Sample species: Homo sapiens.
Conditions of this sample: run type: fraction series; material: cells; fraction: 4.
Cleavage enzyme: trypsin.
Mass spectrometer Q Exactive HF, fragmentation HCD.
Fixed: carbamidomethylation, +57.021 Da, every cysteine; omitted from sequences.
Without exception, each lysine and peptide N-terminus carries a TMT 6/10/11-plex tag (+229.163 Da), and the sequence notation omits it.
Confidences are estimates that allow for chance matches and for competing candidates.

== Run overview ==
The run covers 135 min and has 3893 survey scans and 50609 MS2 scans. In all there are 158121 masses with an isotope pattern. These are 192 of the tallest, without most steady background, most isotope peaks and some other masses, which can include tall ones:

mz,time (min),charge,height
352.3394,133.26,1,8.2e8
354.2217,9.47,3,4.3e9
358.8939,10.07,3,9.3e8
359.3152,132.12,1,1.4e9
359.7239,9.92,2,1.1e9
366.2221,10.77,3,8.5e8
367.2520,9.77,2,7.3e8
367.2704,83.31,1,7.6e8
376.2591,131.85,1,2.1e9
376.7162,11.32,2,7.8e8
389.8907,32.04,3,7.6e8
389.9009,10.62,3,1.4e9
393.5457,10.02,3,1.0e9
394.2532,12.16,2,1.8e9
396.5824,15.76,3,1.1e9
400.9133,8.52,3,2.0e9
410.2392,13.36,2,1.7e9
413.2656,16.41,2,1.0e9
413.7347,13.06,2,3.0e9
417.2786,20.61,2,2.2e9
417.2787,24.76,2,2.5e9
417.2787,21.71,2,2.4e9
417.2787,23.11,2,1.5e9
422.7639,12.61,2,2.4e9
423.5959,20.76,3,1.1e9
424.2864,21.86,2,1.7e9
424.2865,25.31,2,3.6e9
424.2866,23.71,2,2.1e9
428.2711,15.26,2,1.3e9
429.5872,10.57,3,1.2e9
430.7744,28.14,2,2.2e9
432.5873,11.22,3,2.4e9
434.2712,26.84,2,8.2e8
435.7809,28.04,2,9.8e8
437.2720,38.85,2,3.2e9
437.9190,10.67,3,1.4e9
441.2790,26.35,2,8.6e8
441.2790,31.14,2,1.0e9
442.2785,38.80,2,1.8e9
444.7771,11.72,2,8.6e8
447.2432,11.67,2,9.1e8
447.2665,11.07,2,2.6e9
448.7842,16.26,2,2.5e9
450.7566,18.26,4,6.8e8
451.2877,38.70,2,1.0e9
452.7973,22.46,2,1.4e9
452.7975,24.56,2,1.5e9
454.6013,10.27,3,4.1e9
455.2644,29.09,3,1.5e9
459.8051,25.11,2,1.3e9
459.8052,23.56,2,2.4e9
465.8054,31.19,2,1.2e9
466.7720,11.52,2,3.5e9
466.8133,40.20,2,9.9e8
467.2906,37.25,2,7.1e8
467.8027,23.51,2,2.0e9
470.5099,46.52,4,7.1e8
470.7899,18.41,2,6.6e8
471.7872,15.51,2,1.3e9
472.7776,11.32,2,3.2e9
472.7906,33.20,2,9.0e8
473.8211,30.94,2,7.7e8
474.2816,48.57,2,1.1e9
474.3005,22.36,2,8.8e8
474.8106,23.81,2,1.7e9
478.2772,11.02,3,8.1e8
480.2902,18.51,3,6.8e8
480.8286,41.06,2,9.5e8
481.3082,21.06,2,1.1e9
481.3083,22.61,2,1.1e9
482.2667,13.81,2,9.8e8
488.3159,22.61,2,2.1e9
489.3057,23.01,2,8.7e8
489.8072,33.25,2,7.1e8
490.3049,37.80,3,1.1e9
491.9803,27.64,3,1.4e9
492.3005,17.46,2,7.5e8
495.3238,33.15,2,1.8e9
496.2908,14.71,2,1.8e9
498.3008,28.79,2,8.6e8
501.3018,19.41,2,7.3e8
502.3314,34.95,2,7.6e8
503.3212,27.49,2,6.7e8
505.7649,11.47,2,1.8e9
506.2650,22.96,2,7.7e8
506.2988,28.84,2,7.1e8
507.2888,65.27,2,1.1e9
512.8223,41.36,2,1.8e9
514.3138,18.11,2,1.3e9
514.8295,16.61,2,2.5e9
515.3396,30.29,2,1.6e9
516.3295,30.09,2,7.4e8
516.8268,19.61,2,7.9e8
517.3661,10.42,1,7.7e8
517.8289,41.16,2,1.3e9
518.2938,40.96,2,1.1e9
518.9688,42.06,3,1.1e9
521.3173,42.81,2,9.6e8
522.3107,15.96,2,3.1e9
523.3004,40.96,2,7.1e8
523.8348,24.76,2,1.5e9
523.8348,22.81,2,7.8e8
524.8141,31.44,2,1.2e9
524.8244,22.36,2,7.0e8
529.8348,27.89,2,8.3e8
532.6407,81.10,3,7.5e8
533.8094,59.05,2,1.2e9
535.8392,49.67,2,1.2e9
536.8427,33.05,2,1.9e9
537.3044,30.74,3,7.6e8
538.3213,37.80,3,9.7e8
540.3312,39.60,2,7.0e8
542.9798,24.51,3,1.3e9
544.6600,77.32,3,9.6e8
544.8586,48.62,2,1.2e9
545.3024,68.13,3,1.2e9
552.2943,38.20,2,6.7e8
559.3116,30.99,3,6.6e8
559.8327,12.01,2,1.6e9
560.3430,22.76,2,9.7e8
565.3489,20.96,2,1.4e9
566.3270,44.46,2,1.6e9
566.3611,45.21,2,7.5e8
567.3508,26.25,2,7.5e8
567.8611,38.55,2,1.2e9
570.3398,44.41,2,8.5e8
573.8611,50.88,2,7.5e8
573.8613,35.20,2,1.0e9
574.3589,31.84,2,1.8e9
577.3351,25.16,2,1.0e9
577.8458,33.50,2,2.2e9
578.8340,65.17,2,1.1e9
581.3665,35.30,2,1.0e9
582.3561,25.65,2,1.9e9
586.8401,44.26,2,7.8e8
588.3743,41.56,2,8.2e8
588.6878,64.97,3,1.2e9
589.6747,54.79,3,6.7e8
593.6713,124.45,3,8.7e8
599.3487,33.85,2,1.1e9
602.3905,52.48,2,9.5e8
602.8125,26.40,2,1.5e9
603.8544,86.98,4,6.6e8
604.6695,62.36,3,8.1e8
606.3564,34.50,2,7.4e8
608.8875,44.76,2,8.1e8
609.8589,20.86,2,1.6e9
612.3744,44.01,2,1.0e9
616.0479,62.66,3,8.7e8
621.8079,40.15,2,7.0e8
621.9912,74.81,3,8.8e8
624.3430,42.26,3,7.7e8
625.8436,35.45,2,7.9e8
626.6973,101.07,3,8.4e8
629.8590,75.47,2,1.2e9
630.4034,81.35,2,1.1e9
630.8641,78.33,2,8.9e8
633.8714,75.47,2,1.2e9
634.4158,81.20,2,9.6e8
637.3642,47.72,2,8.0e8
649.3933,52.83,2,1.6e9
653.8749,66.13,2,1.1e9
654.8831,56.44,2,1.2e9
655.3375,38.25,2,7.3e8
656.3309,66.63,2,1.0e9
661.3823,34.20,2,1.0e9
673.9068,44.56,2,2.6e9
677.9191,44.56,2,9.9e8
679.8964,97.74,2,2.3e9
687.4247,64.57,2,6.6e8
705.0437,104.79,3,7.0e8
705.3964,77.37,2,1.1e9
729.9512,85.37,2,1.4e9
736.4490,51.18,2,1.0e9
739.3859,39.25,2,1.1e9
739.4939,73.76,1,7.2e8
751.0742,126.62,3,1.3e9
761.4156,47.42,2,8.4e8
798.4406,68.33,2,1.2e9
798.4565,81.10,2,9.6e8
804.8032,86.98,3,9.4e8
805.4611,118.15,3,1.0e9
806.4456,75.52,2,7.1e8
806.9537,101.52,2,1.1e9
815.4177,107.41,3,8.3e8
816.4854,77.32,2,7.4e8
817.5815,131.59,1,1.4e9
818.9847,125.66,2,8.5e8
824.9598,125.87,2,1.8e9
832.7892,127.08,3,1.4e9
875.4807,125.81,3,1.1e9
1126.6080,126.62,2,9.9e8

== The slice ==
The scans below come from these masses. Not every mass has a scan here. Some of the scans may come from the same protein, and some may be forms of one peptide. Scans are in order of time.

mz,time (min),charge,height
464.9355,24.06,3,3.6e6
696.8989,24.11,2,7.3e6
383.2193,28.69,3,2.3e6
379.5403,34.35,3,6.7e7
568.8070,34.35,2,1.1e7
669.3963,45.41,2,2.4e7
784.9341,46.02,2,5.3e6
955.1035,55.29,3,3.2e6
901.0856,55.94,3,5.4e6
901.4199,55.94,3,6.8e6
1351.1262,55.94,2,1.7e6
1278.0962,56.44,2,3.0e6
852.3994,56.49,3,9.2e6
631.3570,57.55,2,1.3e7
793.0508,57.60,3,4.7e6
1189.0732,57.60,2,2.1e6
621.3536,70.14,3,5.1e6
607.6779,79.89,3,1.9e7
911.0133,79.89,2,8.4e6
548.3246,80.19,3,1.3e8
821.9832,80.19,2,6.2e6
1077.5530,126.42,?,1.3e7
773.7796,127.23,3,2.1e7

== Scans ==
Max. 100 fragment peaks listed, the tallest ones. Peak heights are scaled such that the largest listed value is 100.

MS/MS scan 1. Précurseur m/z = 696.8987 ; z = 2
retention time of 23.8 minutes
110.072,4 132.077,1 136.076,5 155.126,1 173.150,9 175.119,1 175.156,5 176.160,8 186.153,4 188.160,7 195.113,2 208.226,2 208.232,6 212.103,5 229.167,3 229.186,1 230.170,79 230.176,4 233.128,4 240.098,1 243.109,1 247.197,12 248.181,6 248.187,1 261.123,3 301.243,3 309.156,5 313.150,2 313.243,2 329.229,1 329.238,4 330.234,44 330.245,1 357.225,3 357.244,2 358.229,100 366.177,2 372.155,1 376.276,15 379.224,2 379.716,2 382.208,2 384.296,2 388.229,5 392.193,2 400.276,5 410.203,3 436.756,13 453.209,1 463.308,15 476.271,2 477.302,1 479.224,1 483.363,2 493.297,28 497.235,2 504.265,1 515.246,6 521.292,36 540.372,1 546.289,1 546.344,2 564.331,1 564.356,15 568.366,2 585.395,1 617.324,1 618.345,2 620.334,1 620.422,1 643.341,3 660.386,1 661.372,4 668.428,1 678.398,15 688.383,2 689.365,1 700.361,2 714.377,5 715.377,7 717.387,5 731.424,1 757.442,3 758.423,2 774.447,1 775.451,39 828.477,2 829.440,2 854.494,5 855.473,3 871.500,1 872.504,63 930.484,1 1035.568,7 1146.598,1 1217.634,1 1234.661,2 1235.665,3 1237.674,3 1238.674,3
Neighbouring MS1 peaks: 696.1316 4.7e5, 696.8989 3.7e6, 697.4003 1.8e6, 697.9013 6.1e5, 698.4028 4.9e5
First choice: QYPPNTSK (99%)
Assignments:
136.076	imm. Y
195.113	int. PP
212.103	int. PN
230.170	intact tag
233.128	int. YP-CO
261.123	int. YP
309.156	int. PPN
313.150	int. PNT
330.234	a1
358.229	b1
376.276	y1
379.224	y5-H2O²⁺
379.716	y5-NH3²⁺
388.229	y5²⁺
410.203	int. PPNT
436.756	y6²⁺
463.308	y2
493.297	a2
497.235	int. PPNTS
504.265	b2-NH3
521.292	b2
546.344	y3-H2O
564.356	y3
618.345	b3
660.386	y4-H2O
661.372	y4-NH3
678.398	y4
688.383	parent-NH3²⁺
757.442	y5-H2O
758.423	y5-NH3
775.451	y5
829.440	b5
854.494	y6-H2O
855.473	y6-NH3
872.504	y6
930.484	b6
1035.568	y7

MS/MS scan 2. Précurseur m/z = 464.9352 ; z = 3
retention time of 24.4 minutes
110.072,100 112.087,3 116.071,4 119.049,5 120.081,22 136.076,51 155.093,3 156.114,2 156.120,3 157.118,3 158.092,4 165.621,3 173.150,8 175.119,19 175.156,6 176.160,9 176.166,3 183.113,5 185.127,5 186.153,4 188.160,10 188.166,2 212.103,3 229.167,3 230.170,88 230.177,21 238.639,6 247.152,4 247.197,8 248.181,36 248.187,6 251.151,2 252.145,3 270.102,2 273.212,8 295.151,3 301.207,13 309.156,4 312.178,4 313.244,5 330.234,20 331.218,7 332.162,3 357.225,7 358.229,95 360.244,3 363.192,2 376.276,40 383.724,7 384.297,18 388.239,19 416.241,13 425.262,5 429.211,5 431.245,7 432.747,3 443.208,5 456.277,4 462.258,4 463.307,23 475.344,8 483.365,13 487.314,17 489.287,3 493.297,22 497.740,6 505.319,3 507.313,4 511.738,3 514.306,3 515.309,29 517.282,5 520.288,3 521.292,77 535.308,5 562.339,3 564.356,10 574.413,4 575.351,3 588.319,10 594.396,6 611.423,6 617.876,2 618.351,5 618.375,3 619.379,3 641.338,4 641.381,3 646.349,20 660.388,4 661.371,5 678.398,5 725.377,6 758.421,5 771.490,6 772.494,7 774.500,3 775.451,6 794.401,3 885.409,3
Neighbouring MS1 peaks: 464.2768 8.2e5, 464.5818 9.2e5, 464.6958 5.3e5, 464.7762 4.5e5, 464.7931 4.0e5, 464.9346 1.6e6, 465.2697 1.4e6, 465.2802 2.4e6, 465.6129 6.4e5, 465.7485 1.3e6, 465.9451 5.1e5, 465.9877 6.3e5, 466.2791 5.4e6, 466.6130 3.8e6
Same neutral mass as scan 1, in a different charge state. The peaks in common include that scan's b1, b2, b3, y1, y2, y3, y4 and y5.
First choice: QYPPNTSK (99%)
Assignments:
136.076	imm. Y
230.170	intact tag
309.156	int. PPN
330.234	a1
358.229	b1
376.276	y1
463.307	y2
493.297	a2
521.292	b2
564.356	y3
618.351	b3
660.388	y4-H2O
661.371	y4-NH3
678.398	y4
758.421	y5-NH3
775.451	y5

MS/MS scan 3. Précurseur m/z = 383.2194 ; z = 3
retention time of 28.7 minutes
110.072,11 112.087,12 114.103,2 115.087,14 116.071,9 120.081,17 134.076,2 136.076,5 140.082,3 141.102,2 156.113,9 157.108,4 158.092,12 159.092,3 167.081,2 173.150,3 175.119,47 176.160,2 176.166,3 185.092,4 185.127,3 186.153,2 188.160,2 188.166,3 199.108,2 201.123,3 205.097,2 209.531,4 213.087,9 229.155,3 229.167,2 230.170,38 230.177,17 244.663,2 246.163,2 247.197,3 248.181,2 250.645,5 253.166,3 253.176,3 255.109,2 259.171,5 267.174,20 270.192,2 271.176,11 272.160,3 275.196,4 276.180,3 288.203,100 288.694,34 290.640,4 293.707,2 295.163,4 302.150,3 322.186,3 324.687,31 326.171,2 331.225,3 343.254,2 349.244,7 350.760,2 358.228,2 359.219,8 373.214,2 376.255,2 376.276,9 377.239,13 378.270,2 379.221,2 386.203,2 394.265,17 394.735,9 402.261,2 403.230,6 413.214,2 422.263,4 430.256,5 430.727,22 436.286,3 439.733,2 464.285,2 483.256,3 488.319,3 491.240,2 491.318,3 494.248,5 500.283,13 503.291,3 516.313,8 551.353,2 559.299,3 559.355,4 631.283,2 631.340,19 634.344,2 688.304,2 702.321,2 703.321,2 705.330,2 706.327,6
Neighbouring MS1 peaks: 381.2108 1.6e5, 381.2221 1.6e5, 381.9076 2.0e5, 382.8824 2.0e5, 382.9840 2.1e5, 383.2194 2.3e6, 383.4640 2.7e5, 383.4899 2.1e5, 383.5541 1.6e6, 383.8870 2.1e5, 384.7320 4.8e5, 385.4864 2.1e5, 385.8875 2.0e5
First choice: FRDPDLR (99%)
Assignments:
112.087	imm. R-NH3
120.081	imm. F
157.108	y1-H2O
158.092	y1-NH3
175.119	y1
185.092	int. DP-CO
213.087	int. DP
230.170	intact tag
250.645	y4²⁺
267.174	b2²⁺
270.192	y2-H2O
271.176	y2-NH3
288.203	y2
324.687	b3²⁺
326.171	int. PDL
349.244	a1
373.214	b4²⁺
377.239	b1
403.230	y3
430.727	b5²⁺
483.256	y4-NH3
500.283	y4
516.313	b2-NH3
631.340	b3-NH3

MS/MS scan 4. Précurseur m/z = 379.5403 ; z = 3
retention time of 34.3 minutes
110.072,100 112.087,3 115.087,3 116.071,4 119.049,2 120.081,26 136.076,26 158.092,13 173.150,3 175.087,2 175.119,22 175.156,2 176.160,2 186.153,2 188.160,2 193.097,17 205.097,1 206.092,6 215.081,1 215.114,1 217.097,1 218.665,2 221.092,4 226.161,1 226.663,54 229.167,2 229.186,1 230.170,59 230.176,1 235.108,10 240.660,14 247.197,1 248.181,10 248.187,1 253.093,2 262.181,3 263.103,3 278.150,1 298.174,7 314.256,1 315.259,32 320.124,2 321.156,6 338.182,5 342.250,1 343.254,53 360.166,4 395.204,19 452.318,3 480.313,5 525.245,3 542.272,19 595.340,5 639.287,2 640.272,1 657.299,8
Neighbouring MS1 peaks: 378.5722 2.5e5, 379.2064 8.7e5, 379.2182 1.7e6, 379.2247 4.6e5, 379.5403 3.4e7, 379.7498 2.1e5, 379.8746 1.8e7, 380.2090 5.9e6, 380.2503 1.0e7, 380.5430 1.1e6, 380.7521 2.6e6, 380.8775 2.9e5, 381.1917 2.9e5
First choice: LHDFGYR (99%)
Assignments:
110.072	imm. H
112.087	imm. R-NH3
120.081	imm. F
136.076	imm. Y
158.092	y1-NH3
175.119	y1
193.097	int. GY-CO
205.097	int. FG
221.092	int. GY
230.170	intact tag
235.108	int. DF-CO
240.660	b2²⁺
253.093	int. HD
263.103	int. DF
298.174	b3²⁺
315.259	a1
320.124	int. DFG
321.156	y2-NH3
338.182	y2
343.254	b1
395.204	y3
452.318	a2
480.313	b2
525.245	y4-NH3
542.272	y4
595.340	b3
639.287	y5-H2O
640.272	y5-NH3
657.299	y5

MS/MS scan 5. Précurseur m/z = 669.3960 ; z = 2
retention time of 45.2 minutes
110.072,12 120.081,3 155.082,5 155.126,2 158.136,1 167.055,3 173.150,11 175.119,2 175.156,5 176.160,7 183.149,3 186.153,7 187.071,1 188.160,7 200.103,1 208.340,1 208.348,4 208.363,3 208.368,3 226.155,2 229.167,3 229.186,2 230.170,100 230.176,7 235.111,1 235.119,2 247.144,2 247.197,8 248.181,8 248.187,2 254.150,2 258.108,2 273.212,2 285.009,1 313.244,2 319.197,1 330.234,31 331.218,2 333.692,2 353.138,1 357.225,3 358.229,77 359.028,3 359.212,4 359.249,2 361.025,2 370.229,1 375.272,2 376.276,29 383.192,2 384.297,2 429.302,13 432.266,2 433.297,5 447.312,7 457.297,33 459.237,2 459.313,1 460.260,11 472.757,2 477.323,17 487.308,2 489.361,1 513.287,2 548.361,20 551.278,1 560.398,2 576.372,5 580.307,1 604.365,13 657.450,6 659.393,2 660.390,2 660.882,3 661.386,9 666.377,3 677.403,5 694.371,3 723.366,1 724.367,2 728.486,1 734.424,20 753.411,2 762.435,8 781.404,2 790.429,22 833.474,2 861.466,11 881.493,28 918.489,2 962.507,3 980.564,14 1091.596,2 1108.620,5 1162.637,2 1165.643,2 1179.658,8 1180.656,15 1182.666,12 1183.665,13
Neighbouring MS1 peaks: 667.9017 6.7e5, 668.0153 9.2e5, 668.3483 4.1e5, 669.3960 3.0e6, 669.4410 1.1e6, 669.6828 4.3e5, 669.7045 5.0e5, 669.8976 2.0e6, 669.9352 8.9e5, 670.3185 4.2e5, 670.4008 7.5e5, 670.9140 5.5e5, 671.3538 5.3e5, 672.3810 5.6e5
First choice: QVFGEATK (99%)
Assignments:
120.081	imm. F
187.071	int. GE
230.170	intact tag
247.144	int. VF
258.108	int. GEA
330.234	a1
358.229	b1
359.249	y1-NH3
376.276	y1
429.302	a2
457.297	b2
459.313	y2-H2O
477.323	y2
548.361	y3
576.372	a3
604.365	b3
659.393	y4-H2O
660.390	parent-H2O²⁺
660.882	parent-NH3²⁺
661.386	b4
677.403	y4
734.424	y5
762.435	a5
790.429	b5
833.474	a6
861.466	b6
881.493	y6
962.507	b7
980.564	y7

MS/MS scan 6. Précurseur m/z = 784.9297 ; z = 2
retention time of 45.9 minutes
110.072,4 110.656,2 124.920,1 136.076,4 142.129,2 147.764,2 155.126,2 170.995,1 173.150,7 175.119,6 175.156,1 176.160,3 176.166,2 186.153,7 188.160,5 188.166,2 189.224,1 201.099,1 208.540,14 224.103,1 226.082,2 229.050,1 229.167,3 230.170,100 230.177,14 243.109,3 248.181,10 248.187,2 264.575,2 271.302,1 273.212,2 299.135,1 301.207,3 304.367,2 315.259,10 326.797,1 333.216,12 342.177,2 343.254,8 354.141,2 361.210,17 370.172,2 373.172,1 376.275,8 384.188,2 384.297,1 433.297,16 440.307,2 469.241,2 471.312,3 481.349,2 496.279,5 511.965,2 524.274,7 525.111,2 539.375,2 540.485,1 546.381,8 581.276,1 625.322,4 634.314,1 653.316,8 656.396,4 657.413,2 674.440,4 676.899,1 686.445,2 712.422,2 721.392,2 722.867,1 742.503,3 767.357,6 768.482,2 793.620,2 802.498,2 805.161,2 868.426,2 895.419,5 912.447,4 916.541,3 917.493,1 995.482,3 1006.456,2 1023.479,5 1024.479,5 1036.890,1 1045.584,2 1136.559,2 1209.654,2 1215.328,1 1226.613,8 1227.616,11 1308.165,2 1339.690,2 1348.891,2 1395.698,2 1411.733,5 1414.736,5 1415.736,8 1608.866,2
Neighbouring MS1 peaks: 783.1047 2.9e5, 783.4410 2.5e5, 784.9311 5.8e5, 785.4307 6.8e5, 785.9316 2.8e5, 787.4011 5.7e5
First choice: MYENQQLGK (99%)
Assignments:
136.076	imm. Y
230.170	intact tag
333.216	a1
361.210	b1
376.275	y1
433.297	y2
496.279	a2
524.274	b2
546.381	y3
625.322	a3
653.316	b3
657.413	y4-NH3
674.440	y4
767.357	b4
802.498	y5
895.419	b5
916.541	y6
995.482	a6
1006.456	b6-NH3
1023.479	b6
1024.479	b6 13C
1045.584	y7
1136.559	b7

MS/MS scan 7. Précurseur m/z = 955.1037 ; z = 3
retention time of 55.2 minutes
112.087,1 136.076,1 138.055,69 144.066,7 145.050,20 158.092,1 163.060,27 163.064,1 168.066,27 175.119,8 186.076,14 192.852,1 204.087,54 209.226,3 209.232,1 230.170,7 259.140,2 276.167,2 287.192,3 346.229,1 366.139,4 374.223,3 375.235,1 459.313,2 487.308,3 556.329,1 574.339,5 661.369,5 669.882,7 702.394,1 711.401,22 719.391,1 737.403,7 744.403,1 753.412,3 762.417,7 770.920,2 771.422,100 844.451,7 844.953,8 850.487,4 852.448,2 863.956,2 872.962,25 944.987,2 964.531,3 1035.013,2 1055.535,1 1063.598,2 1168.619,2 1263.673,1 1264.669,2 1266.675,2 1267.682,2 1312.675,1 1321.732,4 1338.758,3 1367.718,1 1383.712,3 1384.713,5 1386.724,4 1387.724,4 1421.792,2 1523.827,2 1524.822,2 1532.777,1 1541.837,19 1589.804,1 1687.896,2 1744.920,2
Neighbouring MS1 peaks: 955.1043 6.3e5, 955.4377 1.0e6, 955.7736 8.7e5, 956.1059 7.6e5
First choice: GSLSYLN[+1524.5336]VTR (90%)
Assignments:
112.087	imm. R-NH3
136.076	imm. Y
138.055	ox HexNAc fragment
144.066	ox HexNAc fragment
158.092	y1-NH3
168.066	ox HexNAc-2H2O
175.119	y1
186.076	ox HexNAc-H2O
204.087	ox HexNAc
230.170	intact tag
259.140	y2-NH3
276.167	y2
287.192	b1
346.229	a2
366.139	ox HexHexNAc
374.223	b2
375.235	y3
459.313	a3
487.308	b3
556.329	b4-H2O
574.339	b4
669.882	Y0²⁺
719.391	b5-H2O
737.403	b5
771.422	Y1²⁺
844.451	Y1+Fuc²⁺
844.953	Y1+Fuc²⁺ 13C
850.487	b6
872.962	Y2²⁺
964.531	b7
1035.013	Y4²⁺
1063.598	b8
1338.758	Y0
1541.837	Y1
1687.896	Y1+Fuc
1744.920	Y2

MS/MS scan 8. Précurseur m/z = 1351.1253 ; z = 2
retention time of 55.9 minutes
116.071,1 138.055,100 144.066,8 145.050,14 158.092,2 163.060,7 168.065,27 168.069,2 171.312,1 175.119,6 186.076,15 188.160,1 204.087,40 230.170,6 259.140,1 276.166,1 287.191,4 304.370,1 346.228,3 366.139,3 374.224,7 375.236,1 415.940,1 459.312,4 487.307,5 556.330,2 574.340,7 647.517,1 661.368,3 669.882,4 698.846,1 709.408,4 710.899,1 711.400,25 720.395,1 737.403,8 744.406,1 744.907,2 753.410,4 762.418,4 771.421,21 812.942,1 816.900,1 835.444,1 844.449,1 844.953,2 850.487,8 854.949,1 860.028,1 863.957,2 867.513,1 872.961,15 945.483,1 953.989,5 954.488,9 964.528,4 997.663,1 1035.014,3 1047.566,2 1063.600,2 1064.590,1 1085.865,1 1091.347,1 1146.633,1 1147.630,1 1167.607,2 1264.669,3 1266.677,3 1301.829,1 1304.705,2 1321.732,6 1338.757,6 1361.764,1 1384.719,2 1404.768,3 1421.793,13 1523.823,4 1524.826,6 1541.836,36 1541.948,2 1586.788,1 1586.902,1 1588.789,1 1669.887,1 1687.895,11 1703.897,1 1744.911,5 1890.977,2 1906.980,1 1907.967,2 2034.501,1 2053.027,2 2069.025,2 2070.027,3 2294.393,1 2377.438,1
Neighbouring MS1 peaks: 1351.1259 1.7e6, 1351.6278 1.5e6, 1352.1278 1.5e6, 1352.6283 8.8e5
First choice: GSLSYLN[+1362.4808]VTR (90%)
Assignments:
138.055	ox HexNAc fragment
144.066	ox HexNAc fragment
158.092	y1-NH3
168.065	ox HexNAc-2H2O
175.119	y1
186.076	ox HexNAc-H2O
204.087	ox HexNAc
230.170	intact tag
259.140	y2-NH3
276.166	y2
287.191	b1
346.228	a2
366.139	ox HexHexNAc
374.224	b2
375.236	y3
459.312	a3
487.307	b3
556.330	b4-H2O
574.340	b4
669.882	Y0²⁺
709.408	a5
737.403	b5
771.421	Y1²⁺
844.449	Y1+Fuc²⁺
844.953	Y1+Fuc²⁺ 13C
850.487	b6
872.961	Y2²⁺
953.989	Y3²⁺
954.488	Y3²⁺ 13C
964.528	b7
1035.014	Y4²⁺
1063.600	b8
1146.633	b9-H2O
1147.630	b9-NH3
1338.757	Y0
1541.836	Y1
1687.895	Y1+Fuc
1744.911	Y2
1890.977	Y2+Fuc
1906.980	Y3
2069.025	Y4
2070.027	Y4 13C

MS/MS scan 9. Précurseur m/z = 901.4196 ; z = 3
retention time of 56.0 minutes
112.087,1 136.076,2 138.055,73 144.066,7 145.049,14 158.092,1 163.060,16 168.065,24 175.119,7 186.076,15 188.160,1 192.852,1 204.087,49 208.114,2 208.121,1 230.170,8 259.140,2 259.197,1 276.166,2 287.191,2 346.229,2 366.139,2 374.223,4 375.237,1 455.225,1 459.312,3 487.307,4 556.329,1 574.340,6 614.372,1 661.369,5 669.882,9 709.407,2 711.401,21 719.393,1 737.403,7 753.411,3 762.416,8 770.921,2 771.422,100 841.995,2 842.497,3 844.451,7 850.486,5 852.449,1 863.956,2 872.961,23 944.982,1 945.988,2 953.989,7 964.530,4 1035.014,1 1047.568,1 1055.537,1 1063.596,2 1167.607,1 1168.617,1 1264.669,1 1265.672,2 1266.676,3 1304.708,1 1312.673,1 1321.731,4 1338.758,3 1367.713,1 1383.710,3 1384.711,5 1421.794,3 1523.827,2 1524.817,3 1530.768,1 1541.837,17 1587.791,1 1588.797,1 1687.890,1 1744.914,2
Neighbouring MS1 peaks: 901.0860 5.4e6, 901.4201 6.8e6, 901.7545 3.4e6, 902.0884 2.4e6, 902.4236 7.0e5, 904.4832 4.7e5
First choice: GSLSYLN[+1362.4808]VTR at M+1 (90%)
Assignments:
112.087	imm. R-NH3
136.076	imm. Y
138.055	ox HexNAc fragment
144.066	ox HexNAc fragment
158.092	y1-NH3
168.065	ox HexNAc-2H2O
175.119	y1
186.076	ox HexNAc-H2O
204.087	ox HexNAc
230.170	intact tag
259.140	y2-NH3
259.197	a1
276.166	y2
287.191	b1
346.229	a2
366.139	ox HexHexNAc
374.223	b2
375.237	y3
459.312	a3
487.307	b3
556.329	b4-H2O
574.340	b4
669.882	Y0²⁺
709.407	a5
719.393	b5-H2O
737.403	b5
771.422	Y1²⁺
844.451	Y1+Fuc²⁺
850.486	b6
852.449	y7
872.961	Y2²⁺
945.988	Y2+Fuc²⁺
953.989	Y3²⁺
964.530	b7
1035.014	Y4²⁺
1063.596	b8
1338.758	Y0
1541.837	Y1
1687.890	Y1+Fuc
1744.914	Y2

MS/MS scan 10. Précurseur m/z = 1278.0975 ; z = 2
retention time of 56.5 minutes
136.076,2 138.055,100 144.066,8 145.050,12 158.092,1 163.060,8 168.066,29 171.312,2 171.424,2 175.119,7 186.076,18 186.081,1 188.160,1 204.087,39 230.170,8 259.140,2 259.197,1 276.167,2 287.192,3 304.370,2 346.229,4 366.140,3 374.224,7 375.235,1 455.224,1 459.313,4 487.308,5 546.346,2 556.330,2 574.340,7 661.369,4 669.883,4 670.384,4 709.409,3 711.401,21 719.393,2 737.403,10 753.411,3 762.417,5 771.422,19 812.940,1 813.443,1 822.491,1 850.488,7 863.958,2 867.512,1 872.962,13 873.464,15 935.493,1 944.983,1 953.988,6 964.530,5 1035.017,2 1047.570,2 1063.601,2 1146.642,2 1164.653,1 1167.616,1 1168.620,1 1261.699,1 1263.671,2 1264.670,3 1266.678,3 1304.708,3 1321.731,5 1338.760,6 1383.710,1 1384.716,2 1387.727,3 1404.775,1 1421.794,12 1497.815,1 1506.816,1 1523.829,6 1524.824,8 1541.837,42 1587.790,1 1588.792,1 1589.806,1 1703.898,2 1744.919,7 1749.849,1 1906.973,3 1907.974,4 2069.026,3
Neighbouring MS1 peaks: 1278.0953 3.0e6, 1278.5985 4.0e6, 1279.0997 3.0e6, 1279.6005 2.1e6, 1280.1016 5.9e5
First choice: GSLSYLN[+1216.4229]VTR (90%)
Assignments:
136.076	imm. Y
138.055	ox HexNAc fragment
144.066	ox HexNAc fragment
158.092	y1-NH3
168.066	ox HexNAc-2H2O
175.119	y1
186.076	ox HexNAc-H2O
204.087	ox HexNAc
230.170	intact tag
259.140	y2-NH3
259.197	a1
276.167	y2
287.192	b1
346.229	a2
366.140	ox HexHexNAc
374.224	b2
375.235	y3
459.313	a3
487.308	b3
546.346	a4
556.330	b4-H2O
574.340	b4
669.883	Y0²⁺
670.384	Y0²⁺ 13C
709.409	a5
719.393	b5-H2O
737.403	b5
771.422	Y1²⁺
822.491	a6
850.488	b6
872.962	Y2²⁺
873.464	Y2²⁺ 13C
953.988	Y3²⁺
964.530	b7
1035.017	Y4²⁺
1063.601	b8
1146.642	b9-H2O
1164.653	b9
1338.760	Y0
1541.837	Y1
1744.919	Y2
1906.973	Y3
1907.974	Y3 13C
2069.026	Y4

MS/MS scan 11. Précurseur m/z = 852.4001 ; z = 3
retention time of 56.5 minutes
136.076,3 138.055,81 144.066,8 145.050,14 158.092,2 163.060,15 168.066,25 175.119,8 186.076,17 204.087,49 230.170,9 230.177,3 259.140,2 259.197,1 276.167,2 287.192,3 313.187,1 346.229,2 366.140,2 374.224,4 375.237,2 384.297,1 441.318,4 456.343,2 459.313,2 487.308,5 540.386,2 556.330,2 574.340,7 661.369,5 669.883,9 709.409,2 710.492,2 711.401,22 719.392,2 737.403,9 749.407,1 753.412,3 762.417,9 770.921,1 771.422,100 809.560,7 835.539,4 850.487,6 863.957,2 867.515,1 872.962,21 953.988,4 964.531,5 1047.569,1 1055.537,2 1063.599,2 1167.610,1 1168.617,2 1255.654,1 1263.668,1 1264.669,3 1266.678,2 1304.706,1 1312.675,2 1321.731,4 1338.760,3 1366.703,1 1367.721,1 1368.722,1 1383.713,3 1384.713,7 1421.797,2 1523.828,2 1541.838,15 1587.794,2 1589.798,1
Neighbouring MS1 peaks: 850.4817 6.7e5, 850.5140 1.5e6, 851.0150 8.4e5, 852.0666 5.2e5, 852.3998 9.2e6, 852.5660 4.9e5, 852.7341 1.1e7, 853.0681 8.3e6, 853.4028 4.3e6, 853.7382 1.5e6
First choice: GSLSYLN[+1216.4229]VTR (90%)
Assignments:
136.076	imm. Y
138.055	ox HexNAc fragment
144.066	ox HexNAc fragment
158.092	y1-NH3
168.066	ox HexNAc-2H2O
175.119	y1
186.076	ox HexNAc-H2O
204.087	ox HexNAc
230.170	intact tag
259.140	y2-NH3
259.197	a1
276.167	y2
287.192	b1
346.229	a2
366.140	ox HexHexNAc
374.224	b2
375.237	y3
459.313	a3
487.308	b3
556.330	b4-H2O
574.340	b4
669.883	Y0²⁺
709.409	a5
719.392	b5-H2O
737.403	b5
771.422	Y1²⁺
850.487	b6
872.962	Y2²⁺
953.988	Y3²⁺
964.531	b7
1063.599	b8
1338.760	Y0
1541.838	Y1

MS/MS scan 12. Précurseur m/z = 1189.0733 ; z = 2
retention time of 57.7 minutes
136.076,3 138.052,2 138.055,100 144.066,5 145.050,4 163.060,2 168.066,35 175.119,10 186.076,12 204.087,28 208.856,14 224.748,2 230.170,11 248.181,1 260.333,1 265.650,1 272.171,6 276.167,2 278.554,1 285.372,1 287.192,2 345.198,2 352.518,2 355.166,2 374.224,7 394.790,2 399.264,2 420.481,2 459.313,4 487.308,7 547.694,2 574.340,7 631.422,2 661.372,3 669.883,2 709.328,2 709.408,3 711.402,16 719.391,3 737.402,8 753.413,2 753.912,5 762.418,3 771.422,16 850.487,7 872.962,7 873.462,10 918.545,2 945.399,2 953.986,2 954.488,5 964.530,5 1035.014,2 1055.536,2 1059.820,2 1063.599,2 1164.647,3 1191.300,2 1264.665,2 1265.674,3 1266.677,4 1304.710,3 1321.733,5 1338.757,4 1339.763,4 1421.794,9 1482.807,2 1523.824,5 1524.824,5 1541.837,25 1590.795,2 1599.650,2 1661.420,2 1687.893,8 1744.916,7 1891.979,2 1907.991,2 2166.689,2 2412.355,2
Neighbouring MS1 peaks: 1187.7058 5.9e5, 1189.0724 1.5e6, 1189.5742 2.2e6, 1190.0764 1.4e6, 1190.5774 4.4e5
First choice: GSLSYLN[+1038.3751]VTR (90%)
Assignments:
136.076	imm. Y
138.055	ox HexNAc fragment
144.066	ox HexNAc fragment
168.066	ox HexNAc-2H2O
175.119	y1
186.076	ox HexNAc-H2O
204.087	ox HexNAc
230.170	intact tag
276.167	y2
287.192	b1
374.224	b2
459.313	a3
487.308	b3
574.340	b4
669.883	Y0²⁺
709.408	a5
719.391	b5-H2O
737.402	b5
771.422	Y1²⁺
850.487	b6
872.962	Y2²⁺
873.462	Y2²⁺ 13C
953.986	Y3²⁺
964.530	b7
1035.014	Y4²⁺
1063.599	b8
1164.647	b9
1338.757	Y0
1339.763	Y0 13C
1541.837	Y1
1687.893	Y1+Fuc
1744.916	Y2

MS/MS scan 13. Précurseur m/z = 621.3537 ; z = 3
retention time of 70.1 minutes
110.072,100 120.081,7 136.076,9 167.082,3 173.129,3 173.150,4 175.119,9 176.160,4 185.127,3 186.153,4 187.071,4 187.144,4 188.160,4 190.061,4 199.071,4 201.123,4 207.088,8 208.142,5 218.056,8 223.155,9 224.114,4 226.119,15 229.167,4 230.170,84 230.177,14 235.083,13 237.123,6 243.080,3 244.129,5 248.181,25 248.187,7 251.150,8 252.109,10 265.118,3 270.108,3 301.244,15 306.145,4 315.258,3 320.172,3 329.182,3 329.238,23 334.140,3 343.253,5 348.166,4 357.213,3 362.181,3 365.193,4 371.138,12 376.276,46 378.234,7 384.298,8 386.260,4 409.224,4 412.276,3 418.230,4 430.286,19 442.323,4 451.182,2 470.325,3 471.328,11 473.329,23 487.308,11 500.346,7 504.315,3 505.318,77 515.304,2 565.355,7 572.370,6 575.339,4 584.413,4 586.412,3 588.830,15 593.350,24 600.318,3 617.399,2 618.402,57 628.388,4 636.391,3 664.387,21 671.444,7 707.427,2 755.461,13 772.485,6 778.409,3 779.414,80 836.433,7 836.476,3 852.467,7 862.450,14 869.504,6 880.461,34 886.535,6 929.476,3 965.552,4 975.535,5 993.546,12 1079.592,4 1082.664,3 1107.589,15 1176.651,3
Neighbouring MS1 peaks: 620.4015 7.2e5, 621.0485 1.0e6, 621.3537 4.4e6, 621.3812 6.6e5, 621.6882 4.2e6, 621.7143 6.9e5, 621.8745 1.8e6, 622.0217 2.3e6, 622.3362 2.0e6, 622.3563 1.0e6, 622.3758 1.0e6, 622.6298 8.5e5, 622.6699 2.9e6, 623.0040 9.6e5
First choice: VTYADTLNHLEK (99%)
Assignments:
110.072	imm. H
136.076	imm. Y
187.071	int. AD
223.155	int. HL-CO
224.114	int. NH-CO
230.170	intact tag
237.123	int. TY-CO
251.150	int. HL
252.109	int. NH
265.118	int. TY
301.244	a1
329.182	int. TLN
329.238	b1
365.193	int. LNH
376.276	y1
378.234	y4²⁺
412.276	b2-H2O
430.286	b2
451.182	int. TYAD
487.308	y2-H2O
505.318	y2
565.355	a3
575.339	b3-H2O
593.350	b3
618.402	y3
636.391	a4
664.387	b4
755.461	y4
779.414	b5
852.467	a6
862.450	b6-H2O
869.504	y5
880.461	b6
965.552	a7
975.535	b7-H2O
993.546	b7
1079.592	a8
1107.589	b8

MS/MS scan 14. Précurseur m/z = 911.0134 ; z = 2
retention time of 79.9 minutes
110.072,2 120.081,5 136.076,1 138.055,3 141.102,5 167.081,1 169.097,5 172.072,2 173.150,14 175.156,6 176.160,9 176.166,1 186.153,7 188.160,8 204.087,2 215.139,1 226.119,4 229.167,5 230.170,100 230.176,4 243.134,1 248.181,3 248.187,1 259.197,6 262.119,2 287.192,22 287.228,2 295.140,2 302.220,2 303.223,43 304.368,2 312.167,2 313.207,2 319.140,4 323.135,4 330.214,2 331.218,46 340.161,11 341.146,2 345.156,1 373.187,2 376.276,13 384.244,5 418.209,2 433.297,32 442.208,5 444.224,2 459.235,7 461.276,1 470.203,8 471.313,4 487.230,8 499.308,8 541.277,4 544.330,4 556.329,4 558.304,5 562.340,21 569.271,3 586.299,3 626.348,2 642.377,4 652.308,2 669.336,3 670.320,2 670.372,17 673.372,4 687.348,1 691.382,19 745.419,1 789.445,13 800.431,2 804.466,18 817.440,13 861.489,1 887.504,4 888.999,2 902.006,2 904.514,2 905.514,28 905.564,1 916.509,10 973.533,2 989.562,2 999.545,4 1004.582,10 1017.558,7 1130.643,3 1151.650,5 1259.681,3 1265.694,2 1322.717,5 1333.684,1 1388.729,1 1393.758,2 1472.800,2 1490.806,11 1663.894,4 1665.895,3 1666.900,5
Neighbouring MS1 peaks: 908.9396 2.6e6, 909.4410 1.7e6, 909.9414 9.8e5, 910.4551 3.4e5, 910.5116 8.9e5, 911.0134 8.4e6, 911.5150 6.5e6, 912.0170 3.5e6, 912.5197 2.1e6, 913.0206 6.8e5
First choice: TPAGNFVTLEEGK (99%)
Assignments:
120.081	imm. F
141.102	int. PA-CO
169.097	int. PA
172.072	int. GN
215.139	int. TL
226.119	int. PAG
230.170	intact tag
243.134	int. LE
262.119	int. NF
303.223	a1
319.140	int. GNF
331.218	b1
340.161	int. PAGN
376.276	y1
418.209	int. GNFV
433.297	y2
461.276	int. FVTL
471.313	a3
487.230	int. PAGNF
499.308	b3
544.330	y3-H2O
556.329	b4
562.340	y3
586.299	int. PAGNFV
642.377	a5
670.372	b5
673.372	y4-H2O
691.382	y4
789.445	a6
804.466	y5
817.440	b6
887.504	y6-H2O
902.006	parent-H2O²⁺
905.514	y6
916.509	b7
989.562	a8
999.545	b8-H2O
1004.582	y7
1017.558	b8
1130.643	b9
1151.650	y8
1259.681	b10
1265.694	y9
1322.717	y10
1388.729	b11
1393.758	y11
1472.800	y12-H2O
1490.806	y12

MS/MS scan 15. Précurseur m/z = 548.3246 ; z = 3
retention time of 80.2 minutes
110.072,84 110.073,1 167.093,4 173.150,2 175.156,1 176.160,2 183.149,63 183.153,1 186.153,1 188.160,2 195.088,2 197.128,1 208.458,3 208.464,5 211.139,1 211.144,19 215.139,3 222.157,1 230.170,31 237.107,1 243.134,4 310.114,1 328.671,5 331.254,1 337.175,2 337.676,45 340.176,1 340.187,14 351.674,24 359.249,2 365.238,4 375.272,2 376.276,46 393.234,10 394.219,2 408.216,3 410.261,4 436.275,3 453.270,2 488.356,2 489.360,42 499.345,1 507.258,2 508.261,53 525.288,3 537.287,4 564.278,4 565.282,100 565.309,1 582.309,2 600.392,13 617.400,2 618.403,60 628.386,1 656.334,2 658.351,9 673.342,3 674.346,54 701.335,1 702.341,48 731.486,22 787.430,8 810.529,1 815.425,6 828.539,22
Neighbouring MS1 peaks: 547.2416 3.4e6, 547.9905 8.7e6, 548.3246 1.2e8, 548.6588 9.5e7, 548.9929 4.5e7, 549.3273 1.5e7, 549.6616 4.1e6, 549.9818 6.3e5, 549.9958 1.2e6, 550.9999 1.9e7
First choice: YDGHLPIEIK (99%)
Assignments:
110.072	imm. H
167.093	int. GH-CO
183.149	int. LP-CO
195.088	int. GH
211.144	int. LP
215.139	int. IE-CO
230.170	intact tag
243.134	int. IE
310.114	int. DGH
340.187	int. PIE
351.674	b4²⁺
359.249	y1-NH3
365.238	a1
376.276	y1
393.234	b1
408.216	b5²⁺
453.270	int. LPIE
489.360	y2
508.261	b2
537.287	a3
565.282	b3
600.392	y3-H2O
618.403	y3
674.346	a4
702.341	b4
731.486	y4
787.430	a5
810.529	y5-H2O
815.425	b5
828.539	y5

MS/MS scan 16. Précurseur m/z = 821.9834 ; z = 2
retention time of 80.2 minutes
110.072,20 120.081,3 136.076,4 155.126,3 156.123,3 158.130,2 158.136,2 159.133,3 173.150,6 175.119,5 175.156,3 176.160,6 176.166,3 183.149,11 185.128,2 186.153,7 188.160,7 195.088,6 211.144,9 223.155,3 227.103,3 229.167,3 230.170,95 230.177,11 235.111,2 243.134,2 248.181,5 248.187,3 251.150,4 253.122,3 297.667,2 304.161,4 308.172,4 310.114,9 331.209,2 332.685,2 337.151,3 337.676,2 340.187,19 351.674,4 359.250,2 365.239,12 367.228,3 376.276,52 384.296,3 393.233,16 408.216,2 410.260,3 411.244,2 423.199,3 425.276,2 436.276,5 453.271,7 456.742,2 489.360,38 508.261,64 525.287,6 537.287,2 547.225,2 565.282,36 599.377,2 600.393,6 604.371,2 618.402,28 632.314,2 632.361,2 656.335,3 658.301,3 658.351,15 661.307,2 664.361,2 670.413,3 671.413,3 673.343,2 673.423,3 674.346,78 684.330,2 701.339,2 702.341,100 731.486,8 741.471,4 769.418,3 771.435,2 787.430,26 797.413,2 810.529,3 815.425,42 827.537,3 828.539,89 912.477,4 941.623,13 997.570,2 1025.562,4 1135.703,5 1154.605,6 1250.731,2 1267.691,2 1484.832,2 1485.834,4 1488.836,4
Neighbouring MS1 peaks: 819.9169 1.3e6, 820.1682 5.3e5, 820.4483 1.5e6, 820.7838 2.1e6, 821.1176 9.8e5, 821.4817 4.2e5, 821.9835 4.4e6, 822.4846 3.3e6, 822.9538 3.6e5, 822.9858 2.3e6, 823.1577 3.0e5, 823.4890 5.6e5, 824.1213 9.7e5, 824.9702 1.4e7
Same neutral mass as scan 15, in a different charge state and at about the same time. The peaks in common include scan 15's b4, b5, b5²⁺, y1, y2, y3, y4 and y5.
First choice: YDGHLPIEIK (99%)
Assignments:
110.072	imm. H
136.076	imm. Y
183.149	int. LP-CO
195.088	int. GH
211.144	int. LP
223.155	int. HL-CO
230.170	intact tag
243.134	int. IE
251.150	int. HL
308.172	int. GHL
310.114	int. DGH
340.187	int. PIE
359.250	y1-NH3
365.239	a1
376.276	y1
393.233	b1
408.216	b5²⁺
423.199	int. DGHL
453.271	int. LPIE
456.742	b6²⁺
489.360	y2
508.261	b2
537.287	a3
565.282	b3
600.393	y3-H2O
618.402	y3
674.346	a4
684.330	b4-H2O
702.341	b4
731.486	y4
787.430	a5
797.413	b5-H2O
810.529	y5-H2O
815.425	b5
828.539	y5
912.477	b6
941.623	y6
997.570	a7
1025.562	b7
1135.703	y8
1154.605	b8
1250.731	y9
1267.691	b9

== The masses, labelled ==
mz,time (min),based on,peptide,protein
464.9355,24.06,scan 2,QYPPNTSK,NAMPT
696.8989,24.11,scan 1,QYPPNTSK,NAMPT
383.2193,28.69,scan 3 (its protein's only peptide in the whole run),FRDPDLR,RBFOX1 (or a close relative) (rests on one peptide)
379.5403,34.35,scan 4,LHDFGYR,NAMPT
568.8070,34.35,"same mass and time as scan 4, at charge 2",LHDFGYR,NAMPT
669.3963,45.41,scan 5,QVFGEATK,CTSD
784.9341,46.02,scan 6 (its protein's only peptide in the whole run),MYENQQLGK,MYO9B (rests on one peptide)
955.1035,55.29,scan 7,GSLSYLN[+1524.5336]VTR,CTSD
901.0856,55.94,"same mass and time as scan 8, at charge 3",GSLSYLN[+1362.4808]VTR,CTSD
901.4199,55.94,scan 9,GSLSYLN[+1362.4808]VTR at M+1,CTSD
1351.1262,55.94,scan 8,GSLSYLN[+1362.4808]VTR,CTSD
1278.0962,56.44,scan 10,GSLSYLN[+1216.4229]VTR,CTSD
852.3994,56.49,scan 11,GSLSYLN[+1216.4229]VTR,CTSD
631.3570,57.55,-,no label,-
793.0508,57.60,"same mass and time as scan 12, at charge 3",GSLSYLN[+1038.3751]VTR,CTSD
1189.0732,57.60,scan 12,GSLSYLN[+1038.3751]VTR,CTSD
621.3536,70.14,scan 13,VTYADTLNHLEK,NBAS
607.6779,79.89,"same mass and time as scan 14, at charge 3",TPAGNFVTLEEGK,NAMPT
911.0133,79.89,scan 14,TPAGNFVTLEEGK,NAMPT
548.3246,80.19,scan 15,YDGHLPIEIK,NAMPT
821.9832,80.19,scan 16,YDGHLPIEIK,NAMPT
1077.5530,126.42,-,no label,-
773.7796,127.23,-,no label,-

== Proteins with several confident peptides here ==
- Scans 1, 2, 4, 14, 15 and 16: 4 peptides of Nicotinamide phosphoribosyltransferase (NAMPT, P43490). These scans cover residues 25-32, 108-117, 190-196 and 435-447 of its 491 residues.
- Scans 5, 7, 8, 9, 10, 11 and 12: 2 peptides of Cathepsin D (CTSD, P07339). These scans cover residues 177-184 and 257-266 of its 412 residues.